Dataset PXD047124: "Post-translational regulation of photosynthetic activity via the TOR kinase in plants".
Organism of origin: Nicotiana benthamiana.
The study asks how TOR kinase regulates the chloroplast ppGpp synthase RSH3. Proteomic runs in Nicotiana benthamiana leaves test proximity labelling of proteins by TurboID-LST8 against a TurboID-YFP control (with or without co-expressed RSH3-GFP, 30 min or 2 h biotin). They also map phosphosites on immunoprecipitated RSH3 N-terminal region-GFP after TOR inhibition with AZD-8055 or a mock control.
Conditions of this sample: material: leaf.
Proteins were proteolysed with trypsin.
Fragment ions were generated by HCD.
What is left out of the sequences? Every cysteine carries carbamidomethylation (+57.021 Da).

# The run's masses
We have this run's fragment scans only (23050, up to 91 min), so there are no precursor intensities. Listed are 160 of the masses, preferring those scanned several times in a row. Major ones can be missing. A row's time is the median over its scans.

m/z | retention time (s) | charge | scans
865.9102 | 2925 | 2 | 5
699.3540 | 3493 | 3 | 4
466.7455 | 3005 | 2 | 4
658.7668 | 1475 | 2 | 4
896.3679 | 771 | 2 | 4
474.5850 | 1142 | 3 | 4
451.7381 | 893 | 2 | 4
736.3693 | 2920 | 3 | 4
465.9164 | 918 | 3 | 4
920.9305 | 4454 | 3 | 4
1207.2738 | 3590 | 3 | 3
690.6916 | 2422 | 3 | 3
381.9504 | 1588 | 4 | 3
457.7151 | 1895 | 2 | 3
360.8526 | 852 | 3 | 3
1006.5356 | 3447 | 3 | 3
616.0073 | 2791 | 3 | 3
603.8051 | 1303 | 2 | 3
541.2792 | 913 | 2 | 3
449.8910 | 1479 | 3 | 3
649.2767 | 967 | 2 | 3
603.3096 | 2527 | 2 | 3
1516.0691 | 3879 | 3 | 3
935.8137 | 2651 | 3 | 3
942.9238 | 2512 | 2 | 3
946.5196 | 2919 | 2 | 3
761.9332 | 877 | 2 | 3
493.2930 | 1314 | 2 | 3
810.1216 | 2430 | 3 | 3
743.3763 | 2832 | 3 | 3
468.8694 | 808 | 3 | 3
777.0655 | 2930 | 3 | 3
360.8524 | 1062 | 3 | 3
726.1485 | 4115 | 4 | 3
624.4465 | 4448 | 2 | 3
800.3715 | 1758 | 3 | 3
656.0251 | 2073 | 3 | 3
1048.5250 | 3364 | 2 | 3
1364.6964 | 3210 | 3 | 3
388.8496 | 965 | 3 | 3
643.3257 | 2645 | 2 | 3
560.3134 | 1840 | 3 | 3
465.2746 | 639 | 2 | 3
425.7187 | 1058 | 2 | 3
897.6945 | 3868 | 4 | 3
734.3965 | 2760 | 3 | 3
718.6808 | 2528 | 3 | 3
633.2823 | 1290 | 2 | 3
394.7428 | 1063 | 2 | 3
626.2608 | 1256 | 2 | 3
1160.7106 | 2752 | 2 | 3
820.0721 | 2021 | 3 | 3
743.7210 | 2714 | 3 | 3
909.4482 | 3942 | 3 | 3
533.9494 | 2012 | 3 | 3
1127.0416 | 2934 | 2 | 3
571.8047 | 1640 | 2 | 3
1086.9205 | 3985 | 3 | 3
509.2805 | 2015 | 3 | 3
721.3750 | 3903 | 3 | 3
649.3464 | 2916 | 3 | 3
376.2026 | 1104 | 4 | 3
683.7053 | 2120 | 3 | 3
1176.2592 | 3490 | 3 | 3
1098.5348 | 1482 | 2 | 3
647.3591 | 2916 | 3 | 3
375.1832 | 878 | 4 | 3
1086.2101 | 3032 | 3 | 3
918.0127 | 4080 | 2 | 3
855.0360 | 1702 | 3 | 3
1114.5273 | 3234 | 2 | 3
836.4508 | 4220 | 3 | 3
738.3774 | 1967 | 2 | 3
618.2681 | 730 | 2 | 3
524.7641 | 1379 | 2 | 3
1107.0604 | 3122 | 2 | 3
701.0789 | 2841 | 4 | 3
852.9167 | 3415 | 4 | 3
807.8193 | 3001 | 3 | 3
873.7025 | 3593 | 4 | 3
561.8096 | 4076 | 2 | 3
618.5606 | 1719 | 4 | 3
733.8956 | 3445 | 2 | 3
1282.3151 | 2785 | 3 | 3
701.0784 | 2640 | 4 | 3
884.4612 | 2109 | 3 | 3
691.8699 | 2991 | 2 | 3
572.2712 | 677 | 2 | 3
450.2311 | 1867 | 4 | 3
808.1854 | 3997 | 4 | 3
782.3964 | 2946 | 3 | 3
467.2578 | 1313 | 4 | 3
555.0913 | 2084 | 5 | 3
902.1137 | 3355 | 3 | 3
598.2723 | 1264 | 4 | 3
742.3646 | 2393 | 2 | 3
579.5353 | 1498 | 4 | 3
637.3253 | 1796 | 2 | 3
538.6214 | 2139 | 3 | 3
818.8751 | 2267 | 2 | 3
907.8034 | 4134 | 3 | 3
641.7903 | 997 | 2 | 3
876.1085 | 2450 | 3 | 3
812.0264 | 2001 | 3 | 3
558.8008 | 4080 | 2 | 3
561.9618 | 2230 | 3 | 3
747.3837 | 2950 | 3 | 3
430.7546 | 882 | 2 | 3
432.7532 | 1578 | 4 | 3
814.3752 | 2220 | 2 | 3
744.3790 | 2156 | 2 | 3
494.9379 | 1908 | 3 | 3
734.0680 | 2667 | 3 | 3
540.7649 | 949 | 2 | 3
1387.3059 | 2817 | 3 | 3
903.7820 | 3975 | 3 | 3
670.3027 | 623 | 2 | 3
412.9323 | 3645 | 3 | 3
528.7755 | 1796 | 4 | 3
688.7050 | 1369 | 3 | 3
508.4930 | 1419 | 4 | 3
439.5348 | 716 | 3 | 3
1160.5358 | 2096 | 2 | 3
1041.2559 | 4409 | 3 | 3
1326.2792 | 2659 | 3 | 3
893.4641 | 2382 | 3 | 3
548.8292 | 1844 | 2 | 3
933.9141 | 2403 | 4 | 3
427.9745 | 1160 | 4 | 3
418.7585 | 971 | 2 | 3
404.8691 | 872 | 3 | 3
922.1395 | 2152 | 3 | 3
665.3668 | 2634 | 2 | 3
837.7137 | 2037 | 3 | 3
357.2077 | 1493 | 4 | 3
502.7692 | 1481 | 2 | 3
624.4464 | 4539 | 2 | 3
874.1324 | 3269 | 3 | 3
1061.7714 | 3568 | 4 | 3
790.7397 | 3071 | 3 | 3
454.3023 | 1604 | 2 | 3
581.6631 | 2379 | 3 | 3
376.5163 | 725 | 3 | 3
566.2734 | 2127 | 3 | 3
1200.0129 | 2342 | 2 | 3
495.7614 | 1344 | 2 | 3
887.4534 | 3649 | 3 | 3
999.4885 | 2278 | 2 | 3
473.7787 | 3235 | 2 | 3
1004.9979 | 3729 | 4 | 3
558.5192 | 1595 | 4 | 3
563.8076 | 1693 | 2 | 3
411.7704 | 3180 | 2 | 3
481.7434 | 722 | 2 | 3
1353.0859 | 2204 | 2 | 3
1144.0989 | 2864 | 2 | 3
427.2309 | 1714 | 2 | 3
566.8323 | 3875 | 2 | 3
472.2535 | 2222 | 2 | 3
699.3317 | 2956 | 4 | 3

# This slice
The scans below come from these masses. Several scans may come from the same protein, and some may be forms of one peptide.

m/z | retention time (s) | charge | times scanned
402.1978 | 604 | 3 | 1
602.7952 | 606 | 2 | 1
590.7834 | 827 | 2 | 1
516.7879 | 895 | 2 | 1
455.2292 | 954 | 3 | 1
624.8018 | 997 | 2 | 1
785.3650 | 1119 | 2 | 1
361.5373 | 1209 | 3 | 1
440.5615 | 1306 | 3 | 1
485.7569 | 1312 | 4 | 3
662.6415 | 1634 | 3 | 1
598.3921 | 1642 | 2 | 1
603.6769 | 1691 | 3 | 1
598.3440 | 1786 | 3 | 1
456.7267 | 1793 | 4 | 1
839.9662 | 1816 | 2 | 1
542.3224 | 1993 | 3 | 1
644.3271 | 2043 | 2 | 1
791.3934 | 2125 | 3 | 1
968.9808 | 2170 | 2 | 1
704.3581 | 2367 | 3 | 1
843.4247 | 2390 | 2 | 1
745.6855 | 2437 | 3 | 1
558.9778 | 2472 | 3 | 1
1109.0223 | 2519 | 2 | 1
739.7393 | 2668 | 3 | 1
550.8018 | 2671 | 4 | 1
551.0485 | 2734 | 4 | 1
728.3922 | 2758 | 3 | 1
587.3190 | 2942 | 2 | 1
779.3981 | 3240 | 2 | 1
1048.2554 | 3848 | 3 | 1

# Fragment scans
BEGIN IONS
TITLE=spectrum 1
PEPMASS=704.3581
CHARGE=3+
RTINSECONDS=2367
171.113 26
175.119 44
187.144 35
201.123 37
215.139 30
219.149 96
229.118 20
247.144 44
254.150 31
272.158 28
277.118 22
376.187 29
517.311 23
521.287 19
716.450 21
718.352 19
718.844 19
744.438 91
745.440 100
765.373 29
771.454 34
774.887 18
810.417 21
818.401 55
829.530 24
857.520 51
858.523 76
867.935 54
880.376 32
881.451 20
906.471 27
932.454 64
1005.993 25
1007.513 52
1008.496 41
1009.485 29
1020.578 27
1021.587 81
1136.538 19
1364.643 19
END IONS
Possible identities: not identified

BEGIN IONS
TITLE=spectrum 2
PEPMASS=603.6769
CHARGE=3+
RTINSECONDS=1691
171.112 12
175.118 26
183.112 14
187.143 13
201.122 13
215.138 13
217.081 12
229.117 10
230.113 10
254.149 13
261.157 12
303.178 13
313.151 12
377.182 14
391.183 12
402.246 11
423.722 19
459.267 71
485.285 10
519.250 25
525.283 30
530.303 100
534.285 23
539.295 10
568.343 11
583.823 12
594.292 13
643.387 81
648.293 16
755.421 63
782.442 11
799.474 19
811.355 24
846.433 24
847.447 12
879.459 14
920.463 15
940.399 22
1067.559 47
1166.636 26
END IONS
Possible identities: {"VM[Oxidation]LRPAAPGTGVIAGGAVR": "90%"}
Protein: Small ribosomal subunit protein uS5c (LOC104236721, A0A1U7XA87, Nicotiana sylvestris)
Marked peaks:
m/z 171.112: int AV
m/z 175.118: y1
m/z 183.112: b2-CH4SO
m/z 313.151: int PGTG
m/z 402.246: y4
m/z 459.267: y5
m/z 525.283: b11-H2O++
m/z 530.303: y6
m/z 534.285: b11++
m/z 583.823: b12++
m/z 643.387: y7
m/z 755.421: b7
m/z 782.442: y9-NH3
m/z 799.474: y9
m/z 1067.559: b11
m/z 1166.636: b12

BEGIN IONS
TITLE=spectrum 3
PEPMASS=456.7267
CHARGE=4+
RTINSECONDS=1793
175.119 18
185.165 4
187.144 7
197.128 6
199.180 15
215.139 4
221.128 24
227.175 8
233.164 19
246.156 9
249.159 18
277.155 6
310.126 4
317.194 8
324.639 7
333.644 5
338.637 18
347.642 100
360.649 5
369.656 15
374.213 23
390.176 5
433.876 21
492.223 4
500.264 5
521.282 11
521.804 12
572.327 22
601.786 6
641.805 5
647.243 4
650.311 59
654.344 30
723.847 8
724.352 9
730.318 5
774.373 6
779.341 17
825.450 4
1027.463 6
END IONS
Possible identities: {"YLTFPHRSEGDFGAAR": "99%"}
Protein: Small ribosomal subunit protein uS5c (LOC104236721, A0A1U7XA87, Nicotiana sylvestris)
Marked peaks:
m/z 175.119: y1
m/z 246.156: y2
m/z 249.159: a2
m/z 277.155: b2
m/z 317.194: y3
m/z 374.213: y4
m/z 433.876: y12+++
m/z 521.282: y5
m/z 601.786: y11++
m/z 641.805: y12-NH3++
m/z 650.311: y12++
m/z 723.847: y13++
m/z 724.352: y13++ isotope
m/z 774.373: y14++

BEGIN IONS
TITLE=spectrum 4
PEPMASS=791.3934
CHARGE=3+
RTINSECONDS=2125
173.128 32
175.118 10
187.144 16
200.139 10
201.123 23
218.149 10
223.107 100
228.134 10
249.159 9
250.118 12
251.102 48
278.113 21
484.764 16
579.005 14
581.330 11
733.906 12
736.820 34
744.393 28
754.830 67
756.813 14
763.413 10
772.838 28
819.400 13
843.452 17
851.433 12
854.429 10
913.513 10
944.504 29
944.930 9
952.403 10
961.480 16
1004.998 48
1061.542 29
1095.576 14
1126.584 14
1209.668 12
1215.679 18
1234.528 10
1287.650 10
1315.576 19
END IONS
Possible identities: {"SYISGYQASKDDITVYSYLAK": "99%"}
Protein: Elongation factor 1-delta 1-like isoform X1 (LOC104238113, A0A1U7XW19, Nicotiana sylvestris)
Marked peaks:
m/z 200.139: y2-H2O
m/z 201.123: y2-NH3
m/z 218.149: y2
m/z 223.107: a2
m/z 251.102: b2
m/z 581.330: y5
m/z 744.393: y6
m/z 843.452: y7
m/z 851.433: y15++
m/z 944.504: y8
m/z 961.480: y17++
m/z 1004.998: y18++
m/z 1061.542: y19++
m/z 1287.650: y11
m/z 1315.576: b12

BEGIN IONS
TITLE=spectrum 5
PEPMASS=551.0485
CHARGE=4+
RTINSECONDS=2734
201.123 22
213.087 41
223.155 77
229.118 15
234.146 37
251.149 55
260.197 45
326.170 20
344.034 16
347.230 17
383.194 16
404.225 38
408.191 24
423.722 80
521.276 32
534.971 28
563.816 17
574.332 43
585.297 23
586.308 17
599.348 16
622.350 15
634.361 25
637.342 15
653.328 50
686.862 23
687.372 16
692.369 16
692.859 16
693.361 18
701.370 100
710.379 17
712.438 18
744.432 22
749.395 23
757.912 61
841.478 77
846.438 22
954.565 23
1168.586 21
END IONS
Possible identities: {"AAVTPAFAAQFPGLN[Deamidated]GLGLSAAR": "80%"}
Protein: Germin-like protein (LOC104212873, A0A1U7VE07, Nicotiana sylvestris), if the peptide is right
Marked peaks:
m/z 383.194: int PGLN[Deamidated]
m/z 404.225: y4
m/z 563.816: y12++
m/z 574.332: y6
m/z 637.342: y13++
m/z 692.369: y14-H2O++
m/z 692.859: y14-NH3++
m/z 693.361: y14-NH3++ isotope
m/z 701.370: y14++
m/z 744.432: y8

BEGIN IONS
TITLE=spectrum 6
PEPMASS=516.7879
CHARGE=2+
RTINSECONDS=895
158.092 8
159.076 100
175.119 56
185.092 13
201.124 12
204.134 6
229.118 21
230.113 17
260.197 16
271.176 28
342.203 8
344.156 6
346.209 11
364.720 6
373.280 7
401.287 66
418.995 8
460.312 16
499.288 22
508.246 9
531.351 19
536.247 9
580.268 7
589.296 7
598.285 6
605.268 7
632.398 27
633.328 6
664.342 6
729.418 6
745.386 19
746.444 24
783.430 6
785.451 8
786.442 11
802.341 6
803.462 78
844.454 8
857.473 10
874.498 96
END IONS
Possible identities: {"SAAGNTASIIK": "99%"}
Protein: Germin-like protein (LOC104212873, A0A1U7VE07, Nicotiana sylvestris)
Marked peaks:
m/z 159.076: b2
m/z 201.124: int SI
m/z 230.113: b3
m/z 260.197: y2
m/z 344.156: int AGNT
m/z 364.720: y7-H2O++
m/z 373.280: y3
m/z 460.312: y4
m/z 531.351: y5
m/z 632.398: y6
m/z 729.418: y7-NH3
m/z 746.444: y7
m/z 785.451: y8-H2O
m/z 786.442: y8-NH3
m/z 803.462: y8
m/z 857.473: y9-NH3
m/z 874.498: y9

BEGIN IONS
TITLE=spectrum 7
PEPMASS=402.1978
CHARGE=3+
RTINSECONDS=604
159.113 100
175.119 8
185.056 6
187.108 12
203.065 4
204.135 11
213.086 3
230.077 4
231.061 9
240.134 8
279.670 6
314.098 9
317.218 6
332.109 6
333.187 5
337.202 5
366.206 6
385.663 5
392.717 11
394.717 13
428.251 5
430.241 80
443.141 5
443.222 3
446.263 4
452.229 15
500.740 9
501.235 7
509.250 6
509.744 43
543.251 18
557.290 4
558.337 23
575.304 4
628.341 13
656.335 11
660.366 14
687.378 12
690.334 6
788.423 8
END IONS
Possible identities: {"SVDDTEKPSAR": "99%"}
Protein: Neurofilament heavy polypeptide isoform X1 (LOC104245078, A0A1U7Y487, Nicotiana sylvestris)
Marked peaks:
m/z 159.113: a2
m/z 175.119: y1
m/z 187.108: b2
m/z 203.065: int DD-CO
m/z 231.061: int DD
m/z 279.670: y5++
m/z 314.098: int DDT-H2O
m/z 332.109: int DDT
m/z 333.187: y3
m/z 394.717: y7++
m/z 430.241: y4
m/z 443.222: y8-H2O++
m/z 452.229: y8++
m/z 500.740: y9-H2O++
m/z 501.235: y9-NH3++
m/z 509.744: y9++
m/z 558.337: y5
m/z 687.378: y6
m/z 788.423: y7
Looks chimeric with: NDEELGK [z=2] - y2 204.135, b2 230.077, y3 317.218, y4 446.263, y5 575.304, y6 690.334

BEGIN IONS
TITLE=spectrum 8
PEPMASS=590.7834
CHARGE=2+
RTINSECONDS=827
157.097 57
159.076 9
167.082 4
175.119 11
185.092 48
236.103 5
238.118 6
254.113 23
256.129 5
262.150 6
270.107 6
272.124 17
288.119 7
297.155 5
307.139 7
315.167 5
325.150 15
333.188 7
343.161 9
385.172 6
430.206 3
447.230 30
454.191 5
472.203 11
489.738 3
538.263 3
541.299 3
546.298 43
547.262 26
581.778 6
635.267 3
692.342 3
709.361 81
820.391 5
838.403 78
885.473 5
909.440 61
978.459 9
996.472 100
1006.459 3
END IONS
Possible identities: {"AP[Oxidation]SAEYVNASR": "60%"}
Protein: Elongation factor 1-delta 1-like isoform X1 (LOC104238113, A0A1U7XW19, Nicotiana sylvestris), if the peptide is right
Marked peaks:
m/z 157.097: a2
m/z 159.076: int SA
m/z 167.082: b2-H2O
m/z 175.119: y1
m/z 185.092: b2
m/z 254.113: b3-H2O
m/z 262.150: y2
m/z 270.107: int SAE-H2O
m/z 272.124: b3
m/z 288.119: int SAE
m/z 315.167: a4
m/z 325.150: b4-H2O
m/z 333.188: y3
m/z 343.161: b4
m/z 430.206: y4-NH3
m/z 447.230: y4
m/z 454.191: b5-H2O
m/z 472.203: b5
m/z 489.738: y9-H2O++
m/z 546.298: y5
m/z 581.778: precursor-H2O++
m/z 635.267: b6
m/z 692.342: y6-NH3
m/z 709.361: y6
m/z 820.391: y7-H2O
m/z 838.403: y7
m/z 909.440: y8
m/z 978.459: y9-H2O
m/z 996.472: y9

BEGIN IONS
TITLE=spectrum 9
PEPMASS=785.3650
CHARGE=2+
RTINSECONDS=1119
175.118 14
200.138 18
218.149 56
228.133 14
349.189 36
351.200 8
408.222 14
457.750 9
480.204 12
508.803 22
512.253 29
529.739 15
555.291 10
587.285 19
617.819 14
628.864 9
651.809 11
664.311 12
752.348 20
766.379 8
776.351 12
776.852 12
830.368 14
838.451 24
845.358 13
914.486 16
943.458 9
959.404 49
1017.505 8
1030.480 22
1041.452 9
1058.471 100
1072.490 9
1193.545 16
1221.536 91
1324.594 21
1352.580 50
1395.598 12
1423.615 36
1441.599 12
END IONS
Possible identities: {"[Acetyl]-AESTREENVYMAK": "99%"}
Protein: 14-3-3-like protein E (O49997, Nicotiana tabacum)
Marked peaks:
m/z 200.138: y2-H2O
m/z 218.149: y2
m/z 349.189: y3
m/z 480.204: b8++
m/z 512.253: y4
m/z 529.739: b9++
m/z 664.311: y11++
m/z 776.351: precursor-H2O++
m/z 776.852: precursor-NH3++
m/z 845.358: b7
m/z 959.404: b8
m/z 1030.480: a9
m/z 1041.452: b9-NH3
m/z 1058.471: b9
m/z 1193.545: a10
m/z 1221.536: b10
m/z 1352.580: b11
m/z 1423.615: b12

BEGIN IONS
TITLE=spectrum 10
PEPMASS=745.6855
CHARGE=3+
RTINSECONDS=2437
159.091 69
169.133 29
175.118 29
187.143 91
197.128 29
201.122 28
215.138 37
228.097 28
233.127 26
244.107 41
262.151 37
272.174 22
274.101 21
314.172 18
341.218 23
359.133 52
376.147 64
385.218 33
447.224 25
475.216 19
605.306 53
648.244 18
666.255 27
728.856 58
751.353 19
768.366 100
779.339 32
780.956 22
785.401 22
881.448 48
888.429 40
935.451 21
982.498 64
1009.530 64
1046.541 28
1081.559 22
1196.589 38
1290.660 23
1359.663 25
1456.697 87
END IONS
Possible identities: {"SGYDGWIPYDVTIYGYHTK": "99%"}
Protein: Embryo-specific protein ATS3B (LOC107772422, A0A1S3Y582, Nicotiana tabacum)
Marked peaks:
m/z 159.091: imm(W)
m/z 187.143: int TI-CO
m/z 197.128: int TI-H2O
m/z 201.122: int VT
m/z 215.138: int TI
m/z 244.107: int GW
m/z 359.133: int DGW
m/z 376.147: int PYD
m/z 385.218: y3
m/z 475.216: int PYDV
m/z 605.306: y5
m/z 648.244: b6-H2O
m/z 666.255: b6
m/z 728.856: y12++
m/z 768.366: y6
m/z 779.339: b7
m/z 785.401: y13++
m/z 881.448: y7
m/z 982.498: y8
m/z 1081.559: y9
m/z 1196.589: y10
m/z 1359.663: y11
m/z 1456.697: y12

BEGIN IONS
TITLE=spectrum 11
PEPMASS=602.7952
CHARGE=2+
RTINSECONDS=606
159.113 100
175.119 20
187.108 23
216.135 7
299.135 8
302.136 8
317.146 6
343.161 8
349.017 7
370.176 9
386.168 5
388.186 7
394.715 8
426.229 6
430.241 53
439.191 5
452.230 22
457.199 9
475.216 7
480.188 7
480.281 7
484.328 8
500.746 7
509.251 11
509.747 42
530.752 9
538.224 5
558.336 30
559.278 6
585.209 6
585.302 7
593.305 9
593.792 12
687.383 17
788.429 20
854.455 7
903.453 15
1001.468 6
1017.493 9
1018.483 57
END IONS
Same neutral mass as scan 7, at another charge and at about the same time. Recurring here: that scan's y1, y4, y5, y6, y7, y7++, y8++ and y9++.
Possible identities: {"SVDDTEKPSAR": "99%"}
Protein: Neurofilament heavy polypeptide isoform X1 (LOC104245078, A0A1U7Y487, Nicotiana sylvestris)
Marked peaks:
m/z 159.113: a2
m/z 175.119: y1
m/z 187.108: b2
m/z 302.136: b3
m/z 394.715: y7++
m/z 430.241: y4
m/z 452.230: y8++
m/z 500.746: y9-H2O++
m/z 509.747: y9++
m/z 558.336: y5
m/z 559.278: y10++
m/z 593.792: precursor-H2O++
m/z 687.383: y6
m/z 788.429: y7
m/z 903.453: y8
m/z 1001.468: y9-NH3
m/z 1018.483: y9

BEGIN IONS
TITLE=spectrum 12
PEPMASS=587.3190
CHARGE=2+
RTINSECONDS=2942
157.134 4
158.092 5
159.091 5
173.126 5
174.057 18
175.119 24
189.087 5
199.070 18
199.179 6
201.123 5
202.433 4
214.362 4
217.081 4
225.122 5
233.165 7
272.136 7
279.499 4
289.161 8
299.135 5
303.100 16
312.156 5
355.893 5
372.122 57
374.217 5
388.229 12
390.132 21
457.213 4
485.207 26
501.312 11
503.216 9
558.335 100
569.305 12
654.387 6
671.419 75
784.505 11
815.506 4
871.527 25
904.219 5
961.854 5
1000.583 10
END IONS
Possible identities: {"[Acetyl]-MESLIGLVNR": "99%"}
Protein: Dynamin-related protein 1E-like (LOC104245072, A0A1U7YAG0, Nicotiana sylvestris)
Marked peaks:
m/z 158.092: y1-NH3
m/z 173.126: int SL-CO
m/z 174.057: b1
m/z 175.119: y1
m/z 189.087: int ES-CO
m/z 199.070: int ES-H2O
m/z 201.123: int SL
m/z 217.081: int ES
m/z 272.136: y2-NH3
m/z 289.161: y2
m/z 303.100: b2
m/z 372.122: b3-H2O
m/z 388.229: y3
m/z 390.132: b3
m/z 485.207: b4-H2O
m/z 501.312: y4
m/z 503.216: b4
m/z 558.335: y5
m/z 654.387: y6-NH3
m/z 671.419: y6
m/z 784.505: y7
m/z 871.527: y8
m/z 1000.583: y9

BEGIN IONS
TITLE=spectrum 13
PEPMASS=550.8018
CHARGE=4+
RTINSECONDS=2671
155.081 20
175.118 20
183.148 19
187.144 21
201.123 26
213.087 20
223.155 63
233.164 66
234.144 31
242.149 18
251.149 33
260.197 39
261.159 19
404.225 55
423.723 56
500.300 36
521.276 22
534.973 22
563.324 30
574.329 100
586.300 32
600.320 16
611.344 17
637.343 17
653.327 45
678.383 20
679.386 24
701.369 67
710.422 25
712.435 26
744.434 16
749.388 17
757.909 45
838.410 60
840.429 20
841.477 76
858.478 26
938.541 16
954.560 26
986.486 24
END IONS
Possible identities: {"AAVTPAFAAQFPGLNGLGLSAAR": "90%"}
Protein: Germin-like protein (LOC104212873, A0A1U7VE07, Nicotiana sylvestris)
Marked peaks:
m/z 175.118: y1
m/z 242.149: b3
m/z 404.225: y4
m/z 563.324: y12++
m/z 574.329: y6
m/z 744.434: y8
m/z 858.478: y9

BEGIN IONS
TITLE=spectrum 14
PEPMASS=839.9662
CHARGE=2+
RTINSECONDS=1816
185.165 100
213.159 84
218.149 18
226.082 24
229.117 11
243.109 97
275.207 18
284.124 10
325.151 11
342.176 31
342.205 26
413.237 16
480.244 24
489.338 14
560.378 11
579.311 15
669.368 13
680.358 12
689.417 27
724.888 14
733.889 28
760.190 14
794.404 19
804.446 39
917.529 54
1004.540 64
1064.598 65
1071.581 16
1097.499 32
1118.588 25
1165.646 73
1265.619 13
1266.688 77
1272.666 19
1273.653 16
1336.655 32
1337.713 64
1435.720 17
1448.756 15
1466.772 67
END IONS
Possible identities: {"LVEATTFLDEATIKK": "99%"}
Protein: Germin-like protein (LOC104212873, A0A1U7VE07, Nicotiana sylvestris)
Marked peaks:
m/z 185.165: a2
m/z 213.159: b2
m/z 229.117: int VE
m/z 275.207: y2
m/z 342.205: b3
m/z 413.237: b4
m/z 489.338: y4
m/z 560.378: y5
m/z 669.368: y12++
m/z 689.417: y6
m/z 724.888: y13-H2O++
m/z 733.889: y13++
m/z 804.446: y7
m/z 917.529: y8
m/z 1064.598: y9
m/z 1165.646: y10
m/z 1266.688: y11
m/z 1448.756: y13-H2O
m/z 1466.772: y13

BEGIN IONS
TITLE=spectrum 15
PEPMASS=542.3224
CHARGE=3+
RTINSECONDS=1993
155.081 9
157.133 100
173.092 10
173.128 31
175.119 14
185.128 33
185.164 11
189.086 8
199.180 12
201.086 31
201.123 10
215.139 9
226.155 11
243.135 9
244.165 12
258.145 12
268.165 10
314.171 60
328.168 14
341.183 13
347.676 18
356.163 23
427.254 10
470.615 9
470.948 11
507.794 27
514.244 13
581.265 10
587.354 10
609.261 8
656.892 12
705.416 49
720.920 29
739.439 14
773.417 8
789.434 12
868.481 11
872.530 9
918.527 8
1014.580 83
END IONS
Possible identities: {"AIAELIPKEVATIEK": "60%"}
Protein: Clathrin light chain (LOC104237268, A0A1U7XC68, Nicotiana sylvestris), if the peptide is right
Marked peaks:
m/z 157.133: a2
m/z 185.128: b2
m/z 258.145: y2-H2O
m/z 314.171: int IAE
m/z 427.254: int IAEL
m/z 507.794: y9++
m/z 720.920: y13++
m/z 789.434: y7
m/z 1014.580: y9

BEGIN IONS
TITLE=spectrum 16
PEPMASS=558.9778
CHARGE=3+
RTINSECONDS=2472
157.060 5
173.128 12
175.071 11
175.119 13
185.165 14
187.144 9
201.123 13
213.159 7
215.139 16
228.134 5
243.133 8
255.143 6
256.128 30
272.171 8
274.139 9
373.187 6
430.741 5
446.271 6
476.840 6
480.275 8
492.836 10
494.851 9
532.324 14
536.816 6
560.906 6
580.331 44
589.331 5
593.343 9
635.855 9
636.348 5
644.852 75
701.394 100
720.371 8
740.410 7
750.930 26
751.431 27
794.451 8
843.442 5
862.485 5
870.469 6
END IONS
Possible identities: {"SSVLESIVGRDFLPR": "99%"}
Protein: Dynamin-related protein 1E-like (LOC104245072, A0A1U7YAG0, Nicotiana sylvestris)
Marked peaks:
m/z 157.060: b2-H2O
m/z 173.128: int SI-CO
m/z 175.071: b2
m/z 175.119: y1
m/z 185.165: int VL-CO
m/z 201.123: int SI
m/z 213.159: int VL
m/z 215.139: int LE-CO
m/z 243.133: int LE
m/z 255.143: y2-NH3
m/z 256.128: b3-H2O
m/z 272.171: y2
m/z 274.139: b3
m/z 430.741: y7++
m/z 480.275: y8++
m/z 532.324: y4
m/z 536.816: y9++
m/z 580.331: y10++
m/z 635.855: y11-H2O++
m/z 644.852: y11++
m/z 701.394: y12++
m/z 750.930: y13++
m/z 751.431: y13++ isotope
m/z 794.451: y14++
m/z 843.442: y7-NH3

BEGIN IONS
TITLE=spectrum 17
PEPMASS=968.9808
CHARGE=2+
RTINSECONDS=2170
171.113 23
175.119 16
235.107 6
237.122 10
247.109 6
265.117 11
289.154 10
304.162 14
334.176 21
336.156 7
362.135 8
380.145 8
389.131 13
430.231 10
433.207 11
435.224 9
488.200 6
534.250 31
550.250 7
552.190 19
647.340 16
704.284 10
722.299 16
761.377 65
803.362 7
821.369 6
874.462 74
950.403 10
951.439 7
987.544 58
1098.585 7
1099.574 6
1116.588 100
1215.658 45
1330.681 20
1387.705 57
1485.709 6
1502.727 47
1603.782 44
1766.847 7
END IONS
Possible identities: {"VAYTDGDVEIINLTEER": "99%"}
Protein: Neurofilament heavy polypeptide isoform X1 (LOC104245078, A0A1U7Y487, Nicotiana sylvestris)
Marked peaks:
m/z 171.113: b2
m/z 175.119: y1
m/z 235.107: int AY
m/z 237.122: int YT-CO
m/z 247.109: int YT-H2O
m/z 265.117: int YT
m/z 304.162: y2
m/z 334.176: b3
m/z 336.156: int AYT
m/z 362.135: int YTD-H2O
m/z 380.145: int YTD
m/z 389.131: int TDGD
m/z 433.207: y3
m/z 435.224: b4
m/z 534.250: y4
m/z 550.250: b5
m/z 647.340: y5
m/z 704.284: b7-H2O
m/z 722.299: b7
m/z 761.377: y6
m/z 803.362: b8-H2O
m/z 821.369: b8
m/z 874.462: y7
m/z 950.403: b9
m/z 987.544: y8
m/z 1098.585: y9-H2O
m/z 1099.574: y9-NH3
m/z 1116.588: y9
m/z 1215.658: y10
m/z 1330.681: y11
m/z 1387.705: y12
m/z 1485.709: y13-NH3
m/z 1502.727: y13
m/z 1603.782: y14
m/z 1766.847: y15

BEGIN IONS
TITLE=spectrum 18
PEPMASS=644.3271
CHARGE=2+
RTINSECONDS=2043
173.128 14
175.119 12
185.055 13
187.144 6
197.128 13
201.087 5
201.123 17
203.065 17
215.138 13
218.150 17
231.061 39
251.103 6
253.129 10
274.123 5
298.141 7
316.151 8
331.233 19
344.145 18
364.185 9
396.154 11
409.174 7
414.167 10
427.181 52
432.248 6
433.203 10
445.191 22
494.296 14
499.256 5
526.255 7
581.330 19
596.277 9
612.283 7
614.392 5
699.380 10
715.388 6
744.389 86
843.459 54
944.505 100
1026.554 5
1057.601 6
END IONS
Relative to scan 4, this peptide measures about 1084.52 Da lighter. Shared peaks include that scan's y2, y5, y6, y7 and y8. Moved by the same mass: scan 4's b12 to 231.061 (b2 here).
Possible identities: {"DDITVYSYLAK": "99%"}
Protein: Elongation factor 1-delta 1-like isoform X1 (LOC104238113, A0A1U7XW19, Nicotiana sylvestris)
Marked peaks:
m/z 187.144: int IT-CO
m/z 197.128: int IT-H2O
m/z 201.123: y2-NH3
m/z 203.065: a2
m/z 215.138: int IT
m/z 218.150: y2
m/z 231.061: b2
m/z 251.103: int YS
m/z 316.151: a3
m/z 331.233: y3
m/z 344.145: b3
m/z 364.185: y6-NH3++
m/z 396.154: int YSY-H2O
m/z 414.167: int YSY
m/z 427.181: b4-H2O
m/z 445.191: b4
m/z 494.296: y4
m/z 526.255: b5-H2O
m/z 581.330: y5
m/z 744.389: y6
m/z 843.459: y7
m/z 944.505: y8

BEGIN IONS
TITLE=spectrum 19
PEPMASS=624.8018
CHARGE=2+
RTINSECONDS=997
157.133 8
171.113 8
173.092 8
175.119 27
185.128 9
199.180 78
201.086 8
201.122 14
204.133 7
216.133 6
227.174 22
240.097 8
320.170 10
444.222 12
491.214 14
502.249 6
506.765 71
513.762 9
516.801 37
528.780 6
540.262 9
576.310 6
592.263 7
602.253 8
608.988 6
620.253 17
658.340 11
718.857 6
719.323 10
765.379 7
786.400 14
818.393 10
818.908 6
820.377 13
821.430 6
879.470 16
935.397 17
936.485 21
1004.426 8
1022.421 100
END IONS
Possible identities: {"LISDTVEGDDGK": "99%"}
Protein: Protein OSB2, chloroplastic-like (LOC104221540, A0A1U7VWZ0, Nicotiana sylvestris)
Marked peaks:
m/z 199.180: a2
m/z 201.122: int IS
m/z 204.133: y2
m/z 227.174: b2
m/z 491.214: y5
m/z 602.253: y6-H2O
m/z 620.253: y6
m/z 719.323: y7
m/z 820.377: y8
m/z 935.397: y9
m/z 1004.426: y10-H2O
m/z 1022.421: y10

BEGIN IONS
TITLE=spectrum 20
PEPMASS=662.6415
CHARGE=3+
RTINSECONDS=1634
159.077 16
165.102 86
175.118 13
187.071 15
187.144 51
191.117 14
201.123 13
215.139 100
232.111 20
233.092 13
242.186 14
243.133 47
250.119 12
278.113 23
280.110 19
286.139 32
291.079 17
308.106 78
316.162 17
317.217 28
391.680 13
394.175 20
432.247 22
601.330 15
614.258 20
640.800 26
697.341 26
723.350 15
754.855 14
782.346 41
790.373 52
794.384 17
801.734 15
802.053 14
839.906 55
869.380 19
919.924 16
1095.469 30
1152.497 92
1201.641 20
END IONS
Possible identities: {"FCVADLKGPESPAGYSCK": "99%"}
Protein: Germin-like protein (LOC104212873, A0A1U7VE07, Nicotiana sylvestris)
Marked peaks:
m/z 159.077: int AD-CO
m/z 187.071: int AD
m/z 242.186: int LK
m/z 280.110: a2
m/z 286.139: int VAD
m/z 308.106: b2
m/z 391.680: y7++
m/z 394.175: y3
m/z 614.258: y5
m/z 640.800: y12++
m/z 697.341: y13++
m/z 754.855: y14++
m/z 782.346: y7
m/z 790.373: y15++
m/z 839.906: y16++
m/z 869.380: y8
m/z 919.924: y17++
m/z 1095.469: y10
m/z 1152.497: y11

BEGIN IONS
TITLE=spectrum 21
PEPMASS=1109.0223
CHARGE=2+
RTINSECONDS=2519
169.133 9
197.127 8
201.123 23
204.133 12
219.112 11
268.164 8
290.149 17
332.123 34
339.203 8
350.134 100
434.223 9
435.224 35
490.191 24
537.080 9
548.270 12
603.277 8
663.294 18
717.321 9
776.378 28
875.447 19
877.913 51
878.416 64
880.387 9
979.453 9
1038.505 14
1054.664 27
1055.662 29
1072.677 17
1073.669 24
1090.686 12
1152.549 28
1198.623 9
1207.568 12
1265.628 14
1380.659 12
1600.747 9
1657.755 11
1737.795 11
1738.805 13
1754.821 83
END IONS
Possible identities: {"FSDIPGGYDINYVLDNTEGK": "99%"}
Protein: Aldose 1-epimerase (LOC104249010, A0A1U7YNW1, Nicotiana sylvestris)
Marked peaks:
m/z 204.133: y2
m/z 268.164: int IPG
m/z 332.123: b3-H2O
m/z 350.134: b3
m/z 434.223: y4
m/z 490.191: int PGGYD
m/z 548.270: y5
m/z 603.277: int PGGYDI
m/z 663.294: y6
m/z 776.378: y7
m/z 875.447: y8
m/z 877.913: y16++
m/z 878.416: y16++ isotope
m/z 1038.505: y9
m/z 1152.549: y10
m/z 1265.628: y11
m/z 1380.659: y12
m/z 1600.747: y14
m/z 1657.755: y15
m/z 1737.795: y16-NH3
m/z 1738.805: y16-NH3 isotope
m/z 1754.821: y16

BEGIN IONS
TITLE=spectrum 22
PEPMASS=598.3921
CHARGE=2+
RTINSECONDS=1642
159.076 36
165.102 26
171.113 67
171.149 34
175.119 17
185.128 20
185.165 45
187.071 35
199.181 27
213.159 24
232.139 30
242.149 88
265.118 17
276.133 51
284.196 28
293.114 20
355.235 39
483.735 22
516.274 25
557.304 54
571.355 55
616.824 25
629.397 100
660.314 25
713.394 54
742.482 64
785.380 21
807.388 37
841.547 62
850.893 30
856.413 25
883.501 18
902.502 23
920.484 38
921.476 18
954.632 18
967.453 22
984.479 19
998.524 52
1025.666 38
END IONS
Possible identities: {"AVALVLPSLKGK": "90%"}
Protein: Glyceraldehyde-3-phosphate dehydrogenase (LOC104246338, A0A1U7YMI0, Nicotiana sylvestris)
Marked peaks:
m/z 171.113: b2
m/z 242.149: b3
m/z 284.196: int VAL
m/z 355.235: b4
m/z 629.397: y6
m/z 742.482: y7
m/z 841.547: y8
m/z 954.632: y9
m/z 1025.666: y10
Looks chimeric with: VVDGLGVPIDGR [z=2] - y1 175.119, y2 232.139, y5 557.304, y7 713.394, y9 883.501, y10 998.524

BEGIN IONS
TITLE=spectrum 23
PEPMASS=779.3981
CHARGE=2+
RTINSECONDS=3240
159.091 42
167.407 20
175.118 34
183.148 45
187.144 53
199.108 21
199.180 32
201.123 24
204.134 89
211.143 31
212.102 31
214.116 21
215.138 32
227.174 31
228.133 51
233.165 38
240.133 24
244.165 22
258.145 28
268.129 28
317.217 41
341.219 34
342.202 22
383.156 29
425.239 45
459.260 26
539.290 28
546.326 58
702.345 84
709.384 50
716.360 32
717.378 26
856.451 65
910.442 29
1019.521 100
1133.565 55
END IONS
Possible identities: {"[Gln->pyro-Glu]-QSLLNYFYTQIGK": "99%"}
Protein: Dynamin-related protein 1E-like (LOC104245072, A0A1U7YAG0, Nicotiana sylvestris)
Marked peaks:
m/z 199.180: int LL-CO
m/z 201.123: int SL
m/z 204.134: y2
m/z 227.174: int LL
m/z 228.133: int LN
m/z 317.217: y3
m/z 341.219: int LLN
m/z 425.239: b4
m/z 539.290: b5
m/z 546.326: y5
m/z 702.345: b6
m/z 709.384: y6
m/z 856.451: y7
m/z 1019.521: y8
m/z 1133.565: y9

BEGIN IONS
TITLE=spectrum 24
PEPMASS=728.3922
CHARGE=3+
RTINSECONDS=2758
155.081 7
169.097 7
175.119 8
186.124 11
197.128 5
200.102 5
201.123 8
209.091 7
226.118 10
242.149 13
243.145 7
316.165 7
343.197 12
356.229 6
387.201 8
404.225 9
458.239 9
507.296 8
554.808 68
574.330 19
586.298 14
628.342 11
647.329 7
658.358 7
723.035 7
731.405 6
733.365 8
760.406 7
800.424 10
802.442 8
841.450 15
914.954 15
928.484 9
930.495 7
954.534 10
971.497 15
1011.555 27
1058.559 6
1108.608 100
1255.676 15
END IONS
Compared with scan 13, this peptide measures about 17.02 Da lighter. Recurring here: that scan's b3, y1, y4 and y6. Shifted by that mass, divided by the ion's charge: that scan's y9 to 841.450, y12++ to 554.808.
Possible identities: {"AAVTPAFAAQFPGLN[Ammonia-loss]GLGLSAAR": "70%"}
Protein: Germin-like protein (LOC104212873, A0A1U7VE07, Nicotiana sylvestris), if the peptide is right
Marked peaks:
m/z 155.081: int PG
m/z 169.097: int PA
m/z 175.119: y1
m/z 200.102: int AQ
m/z 201.123: int VT
m/z 242.149: b3
m/z 316.165: int PAF
m/z 343.197: b4
m/z 387.201: y4-NH3
m/z 404.225: y4
m/z 458.239: int PAFAA
m/z 554.808: y12++
m/z 574.330: y6
m/z 586.298: int PAFAAQ
m/z 628.342: y13++
m/z 658.358: b7
m/z 800.424: b9
m/z 841.450: y9
m/z 928.484: b10
m/z 954.534: y10
m/z 1011.555: y11
m/z 1108.608: y12
m/z 1255.676: y13

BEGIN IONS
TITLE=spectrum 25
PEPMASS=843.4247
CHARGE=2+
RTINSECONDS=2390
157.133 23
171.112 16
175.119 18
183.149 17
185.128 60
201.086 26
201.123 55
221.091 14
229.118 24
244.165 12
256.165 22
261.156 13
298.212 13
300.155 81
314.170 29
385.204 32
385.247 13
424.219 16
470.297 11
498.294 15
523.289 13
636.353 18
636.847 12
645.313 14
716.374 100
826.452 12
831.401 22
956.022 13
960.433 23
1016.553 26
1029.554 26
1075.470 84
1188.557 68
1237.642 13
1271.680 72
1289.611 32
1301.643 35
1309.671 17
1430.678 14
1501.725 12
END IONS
Possible identities: {"ALAELLDEDPALMER": "99%"}
Protein: Dynamin-related protein 1E-like (LOC104245072, A0A1U7YAG0, Nicotiana sylvestris)
Marked peaks:
m/z 157.133: a2
m/z 175.119: y1
m/z 185.128: b2
m/z 201.086: int AE
m/z 201.123: int LD-CO
m/z 229.118: int LD
m/z 256.165: b3
m/z 314.170: int LAE
m/z 385.204: b4
m/z 470.297: a5
m/z 498.294: b5
m/z 716.374: y6
m/z 831.401: y7
m/z 1075.470: y9
m/z 1188.557: y10
m/z 1301.643: y11
m/z 1430.678: y12
m/z 1501.725: y13

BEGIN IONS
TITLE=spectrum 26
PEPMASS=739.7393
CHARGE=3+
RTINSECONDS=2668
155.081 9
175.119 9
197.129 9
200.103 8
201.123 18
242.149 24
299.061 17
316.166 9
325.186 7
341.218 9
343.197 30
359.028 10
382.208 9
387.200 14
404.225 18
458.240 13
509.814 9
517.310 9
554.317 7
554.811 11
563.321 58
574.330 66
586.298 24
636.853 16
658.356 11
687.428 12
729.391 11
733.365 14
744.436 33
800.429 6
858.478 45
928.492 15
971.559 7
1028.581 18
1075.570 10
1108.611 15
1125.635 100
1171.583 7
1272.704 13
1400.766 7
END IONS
Possible identities: {"ASVTPAFAAQFPGLNGLGLSAAR as its M+1 isotope": "90%"}
Protein: a variant or close relative of Germin-like protein (LOC104212873, A0A1U7VE07, Nicotiana sylvestris)
Marked peaks:
m/z 155.081: int PG
m/z 175.119: y1
m/z 200.103: int AQ
m/z 201.123: int VT
m/z 316.166: int PAF
m/z 341.218: int GLGL
m/z 343.197: int LSAA
m/z 382.208: int PGLN
m/z 387.200: y4-NH3
m/z 404.225: y4
m/z 458.240: int PAFAA
m/z 517.310: y5
m/z 554.317: y12-H2O++
m/z 554.811: y12-NH3++
m/z 563.321: y12++
m/z 574.330: y6
m/z 586.298: int PAFAAQ
m/z 636.853: y13++
m/z 744.436: y8
m/z 858.478: y9
m/z 971.559: y10
m/z 1028.581: y11
m/z 1108.611: y12-NH3
m/z 1125.635: y12
m/z 1171.583: b12-NH3
m/z 1272.704: y13
m/z 1400.766: y14

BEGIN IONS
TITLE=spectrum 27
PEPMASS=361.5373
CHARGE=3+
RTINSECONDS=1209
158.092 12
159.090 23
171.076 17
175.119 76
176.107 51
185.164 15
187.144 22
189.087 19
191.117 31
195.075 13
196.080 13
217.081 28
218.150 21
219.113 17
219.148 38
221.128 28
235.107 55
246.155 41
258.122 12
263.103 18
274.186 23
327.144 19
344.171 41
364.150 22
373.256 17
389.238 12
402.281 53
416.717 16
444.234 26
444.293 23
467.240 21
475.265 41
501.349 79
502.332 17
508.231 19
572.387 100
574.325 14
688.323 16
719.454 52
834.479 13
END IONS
Possible identities: {"FTDFAVVRK": "99%"}
Protein: Dynamin-related protein 1E-like (LOC104245072, A0A1U7YAG0, Nicotiana sylvestris)
Marked peaks:
m/z 221.128: a2
m/z 364.150: b3
m/z 402.281: y3
m/z 501.349: y4
m/z 572.387: y5
m/z 719.454: y6
m/z 834.479: y7

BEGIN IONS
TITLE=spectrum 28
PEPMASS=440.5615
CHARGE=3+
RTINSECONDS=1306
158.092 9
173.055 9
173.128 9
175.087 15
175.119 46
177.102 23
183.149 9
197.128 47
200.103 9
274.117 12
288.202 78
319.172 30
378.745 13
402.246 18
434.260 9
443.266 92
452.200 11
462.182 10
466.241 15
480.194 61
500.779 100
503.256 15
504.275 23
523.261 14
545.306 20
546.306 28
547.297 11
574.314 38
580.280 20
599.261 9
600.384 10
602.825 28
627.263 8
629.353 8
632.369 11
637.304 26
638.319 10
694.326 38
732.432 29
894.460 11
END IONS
Possible identities: {"DGFDERVVQVR": "99%"}
Protein: Small ribosomal subunit protein uS5c (LOC104236721, A0A1U7XA87, Nicotiana sylvestris)
Marked peaks:
m/z 158.092: y1-NH3
m/z 173.055: b2
m/z 175.119: y1
m/z 378.745: y6++
m/z 402.246: y3
m/z 434.260: y7-H2O++
m/z 443.266: y7++
m/z 500.779: y8++
m/z 574.314: y9++
m/z 600.384: y5
m/z 602.825: y10++
Looks chimeric with: HGGGGGGFGGGGFGSR [z=3] - y3 319.172, y4 466.241, b7 480.194, y5 523.261, y6 580.280, b8 627.263, y7 637.304, y8 694.326

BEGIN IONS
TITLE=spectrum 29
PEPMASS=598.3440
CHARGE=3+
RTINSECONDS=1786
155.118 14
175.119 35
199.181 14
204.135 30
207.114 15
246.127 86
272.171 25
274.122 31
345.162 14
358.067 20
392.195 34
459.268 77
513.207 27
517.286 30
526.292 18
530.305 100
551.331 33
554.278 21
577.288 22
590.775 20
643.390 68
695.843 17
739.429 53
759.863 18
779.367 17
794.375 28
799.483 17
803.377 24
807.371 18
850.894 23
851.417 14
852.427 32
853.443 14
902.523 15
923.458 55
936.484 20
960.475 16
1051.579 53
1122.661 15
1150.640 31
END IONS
Against scan 2, the neutral mass is about 16.00 Da lighter. The peaks in common include scan 2's y1, y5, y6, y7 and y9. Moved by the same mass, divided by the ion's charge: scan 2's b7 to 739.429, b11 to 1051.579, b11++ to 526.292, b12 to 1150.640.
Possible identities: {"VMLRPAAPGTGVIAGGAVR": "90%"}
Protein: Small ribosomal subunit protein uS5c (LOC104236721, A0A1U7XA87, Nicotiana sylvestris)
Marked peaks:
m/z 175.119: y1
m/z 459.268: y5
m/z 517.286: b11-H2O++
m/z 526.292: b11++
m/z 530.305: y6
m/z 643.390: y7
m/z 739.429: b7
m/z 799.483: y9
m/z 1051.579: b11
m/z 1150.640: b12

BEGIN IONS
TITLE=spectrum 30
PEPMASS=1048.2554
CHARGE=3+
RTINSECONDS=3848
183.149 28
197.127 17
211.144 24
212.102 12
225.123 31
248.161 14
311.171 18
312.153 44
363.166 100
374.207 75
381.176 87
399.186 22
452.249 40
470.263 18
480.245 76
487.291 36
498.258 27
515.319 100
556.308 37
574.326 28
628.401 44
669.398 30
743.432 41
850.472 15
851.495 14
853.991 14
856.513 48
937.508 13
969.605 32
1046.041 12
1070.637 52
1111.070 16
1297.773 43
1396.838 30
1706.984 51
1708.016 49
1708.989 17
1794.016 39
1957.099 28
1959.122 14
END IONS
Possible identities: {"[Gln->pyro-Glu]-QISNVPIHLSIYSPNVVDLTLIDLPGLTK": "90%"}
Protein: a variant or close relative of Dynamin-related protein 1E-like (LOC104245072, A0A1U7YAG0, Nicotiana sylvestris)
Marked peaks:
m/z 197.127: a2
m/z 225.123: b2
m/z 248.161: y2
m/z 311.171: int NVP
m/z 312.153: b3
m/z 515.319: y5
m/z 628.401: y6
m/z 743.432: y7
m/z 856.513: y8
m/z 969.605: y9
m/z 1070.637: y10
m/z 1708.016: y16

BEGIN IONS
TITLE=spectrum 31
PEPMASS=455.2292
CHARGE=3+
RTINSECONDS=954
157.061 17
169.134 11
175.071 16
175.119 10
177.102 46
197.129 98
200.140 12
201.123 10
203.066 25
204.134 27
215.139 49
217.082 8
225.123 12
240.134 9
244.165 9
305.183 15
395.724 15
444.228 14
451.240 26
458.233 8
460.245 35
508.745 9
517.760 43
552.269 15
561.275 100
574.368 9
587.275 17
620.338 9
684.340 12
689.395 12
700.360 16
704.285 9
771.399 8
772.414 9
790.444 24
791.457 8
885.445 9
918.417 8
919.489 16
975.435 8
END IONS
Possible identities: {"EISDETDRITGK": "99%"}
Protein: Dynamin-related protein 1E-like (LOC104245072, A0A1U7YAG0, Nicotiana sylvestris)
Marked peaks:
m/z 175.071: int SD-CO
m/z 201.123: y4-NH3++
m/z 203.066: int SD
m/z 204.134: y2
m/z 215.139: a2
m/z 217.082: int TD
m/z 225.123: b2-H2O
m/z 305.183: y3
m/z 395.724: y7++
m/z 451.240: y8-H2O++
m/z 460.245: y8++
m/z 517.760: y9++
m/z 552.269: y10-H2O++
m/z 561.275: y10++
m/z 574.368: y5
m/z 689.395: y6
m/z 790.444: y7
m/z 919.489: y8
Looks chimeric with: GFGSENALESHSK [z=3] - y4 458.233, y5 587.275, y6 700.360, y7 771.399, y8 885.445

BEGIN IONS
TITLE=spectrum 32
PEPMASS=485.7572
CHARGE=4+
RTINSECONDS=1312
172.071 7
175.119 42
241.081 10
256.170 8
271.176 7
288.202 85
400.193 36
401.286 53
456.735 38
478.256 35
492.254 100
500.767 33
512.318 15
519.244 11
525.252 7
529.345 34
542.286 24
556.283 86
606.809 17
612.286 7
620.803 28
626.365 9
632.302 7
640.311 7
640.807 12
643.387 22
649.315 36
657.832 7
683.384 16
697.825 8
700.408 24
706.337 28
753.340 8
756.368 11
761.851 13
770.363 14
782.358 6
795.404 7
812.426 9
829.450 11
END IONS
Possible identities: none found

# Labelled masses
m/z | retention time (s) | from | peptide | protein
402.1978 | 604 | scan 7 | SVDDTEKPSAR | Neurofilament heavy polypeptide isoform X1 (A0A1U7Y487)
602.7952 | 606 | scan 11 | SVDDTEKPSAR | Neurofilament heavy polypeptide isoform X1 (A0A1U7Y487)
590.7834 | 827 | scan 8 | AP[Oxidation]SAEYVNASR (uncertain) | Elongation factor 1-delta 1-like isoform X1 (A0A1U7XW19), if the peptide is right
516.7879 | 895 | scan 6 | SAAGNTASIIK | Germin-like protein (A0A1U7VE07)
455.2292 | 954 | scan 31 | EISDETDRITGK | Dynamin-related protein 1E-like (A0A1U7YAG0)
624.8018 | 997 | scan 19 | LISDTVEGDDGK | Protein OSB2, chloroplastic-like (A0A1U7VWZ0)
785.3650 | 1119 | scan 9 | [Acetyl]-AESTREENVYMAK | 14-3-3-like protein E (O49997)
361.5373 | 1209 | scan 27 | FTDFAVVRK | Dynamin-related protein 1E-like (A0A1U7YAG0)
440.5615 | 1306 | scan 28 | DGFDERVVQVR | Small ribosomal subunit protein uS5c (A0A1U7XA87)
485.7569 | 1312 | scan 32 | no label | -
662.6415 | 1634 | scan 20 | FCVADLKGPESPAGYSCK | Germin-like protein (A0A1U7VE07)
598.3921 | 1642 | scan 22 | AVALVLPSLKGK | Glyceraldehyde-3-phosphate dehydrogenase (A0A1U7YMI0)
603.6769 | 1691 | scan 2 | VM[Oxidation]LRPAAPGTGVIAGGAVR | Small ribosomal subunit protein uS5c (A0A1U7XA87)
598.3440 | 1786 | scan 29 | VMLRPAAPGTGVIAGGAVR | Small ribosomal subunit protein uS5c (A0A1U7XA87)
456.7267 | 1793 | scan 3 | YLTFPHRSEGDFGAAR | Small ribosomal subunit protein uS5c (A0A1U7XA87)
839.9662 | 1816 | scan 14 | LVEATTFLDEATIKK | Germin-like protein (A0A1U7VE07)
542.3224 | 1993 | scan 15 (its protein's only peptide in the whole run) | AIAELIPKEVATIEK (uncertain) | Clathrin light chain (A0A1U7XC68), if the peptide is right (rests on one peptide)
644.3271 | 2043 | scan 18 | DDITVYSYLAK | Elongation factor 1-delta 1-like isoform X1 (A0A1U7XW19)
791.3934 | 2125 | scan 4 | SYISGYQASKDDITVYSYLAK | Elongation factor 1-delta 1-like isoform X1 (A0A1U7XW19)
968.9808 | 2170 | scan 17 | VAYTDGDVEIINLTEER | Neurofilament heavy polypeptide isoform X1 (A0A1U7Y487)
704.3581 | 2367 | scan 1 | no label | -
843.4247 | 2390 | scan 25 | ALAELLDEDPALMER | Dynamin-related protein 1E-like (A0A1U7YAG0)
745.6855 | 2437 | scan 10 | SGYDGWIPYDVTIYGYHTK | Embryo-specific protein ATS3B (A0A1S3Y582)
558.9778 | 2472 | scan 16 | SSVLESIVGRDFLPR | Dynamin-related protein 1E-like (A0A1U7YAG0)
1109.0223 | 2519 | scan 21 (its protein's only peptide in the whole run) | FSDIPGGYDINYVLDNTEGK | Aldose 1-epimerase (A0A1U7YNW1) (rests on one peptide)
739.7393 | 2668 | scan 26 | ASVTPAFAAQFPGLNGLGLSAAR as its M+1 isotope | a variant or close relative of Germin-like protein (A0A1U7VE07)
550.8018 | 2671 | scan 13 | AAVTPAFAAQFPGLNGLGLSAAR | Germin-like protein (A0A1U7VE07)
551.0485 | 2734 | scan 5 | AAVTPAFAAQFPGLN[Deamidated]GLGLSAAR (uncertain) | Germin-like protein (A0A1U7VE07), if the peptide is right
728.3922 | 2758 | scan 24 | AAVTPAFAAQFPGLN[Ammonia-loss]GLGLSAAR (uncertain) | Germin-like protein (A0A1U7VE07), if the peptide is right
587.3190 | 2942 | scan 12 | [Acetyl]-MESLIGLVNR | Dynamin-related protein 1E-like (A0A1U7YAG0)
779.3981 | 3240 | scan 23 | [Gln->pyro-Glu]-QSLLNYFYTQIGK | Dynamin-related protein 1E-like (A0A1U7YAG0)
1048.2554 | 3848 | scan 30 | [Gln->pyro-Glu]-QISNVPIHLSIYSPNVVDLTLIDLPGLTK | a variant or close relative of Dynamin-related protein 1E-like (A0A1U7YAG0)

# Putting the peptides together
- Scans 2, 3, 28 and 29: 3 peptides of Small ribosomal subunit protein uS5c (LOC104236721, A0A1U7XA87, Nicotiana sylvestris). These scans cover residues 139-149 and 209-243 of its 297 residues.
- Scans 4 and 18: 2 peptides of Elongation factor 1-delta 1-like isoform X1 (LOC104238113, A0A1U7XW19, Nicotiana sylvestris). These scans cover residues 25-45 of its 237 residues. Scan 8 may belong here too.
- Scans 6, 13, 14, 20 and 26: 5 peptides of Germin-like protein (LOC104212873, A0A1U7VE07, Nicotiana sylvestris) or of its close relatives. Scans 5 and 24 may belong here too.
- Scans 7, 11 and 17: 2 peptides of Neurofilament heavy polypeptide isoform X1 (LOC104245078, A0A1U7Y487, Nicotiana sylvestris). These scans cover residues 699-715 and 816-826 of its 935 residues.
- Scans 12, 16, 23, 25, 27, 30 and 31: 7 peptides of Dynamin-related protein 1E-like (LOC104245072, A0A1U7YAG0, Nicotiana sylvestris) or of its close relatives.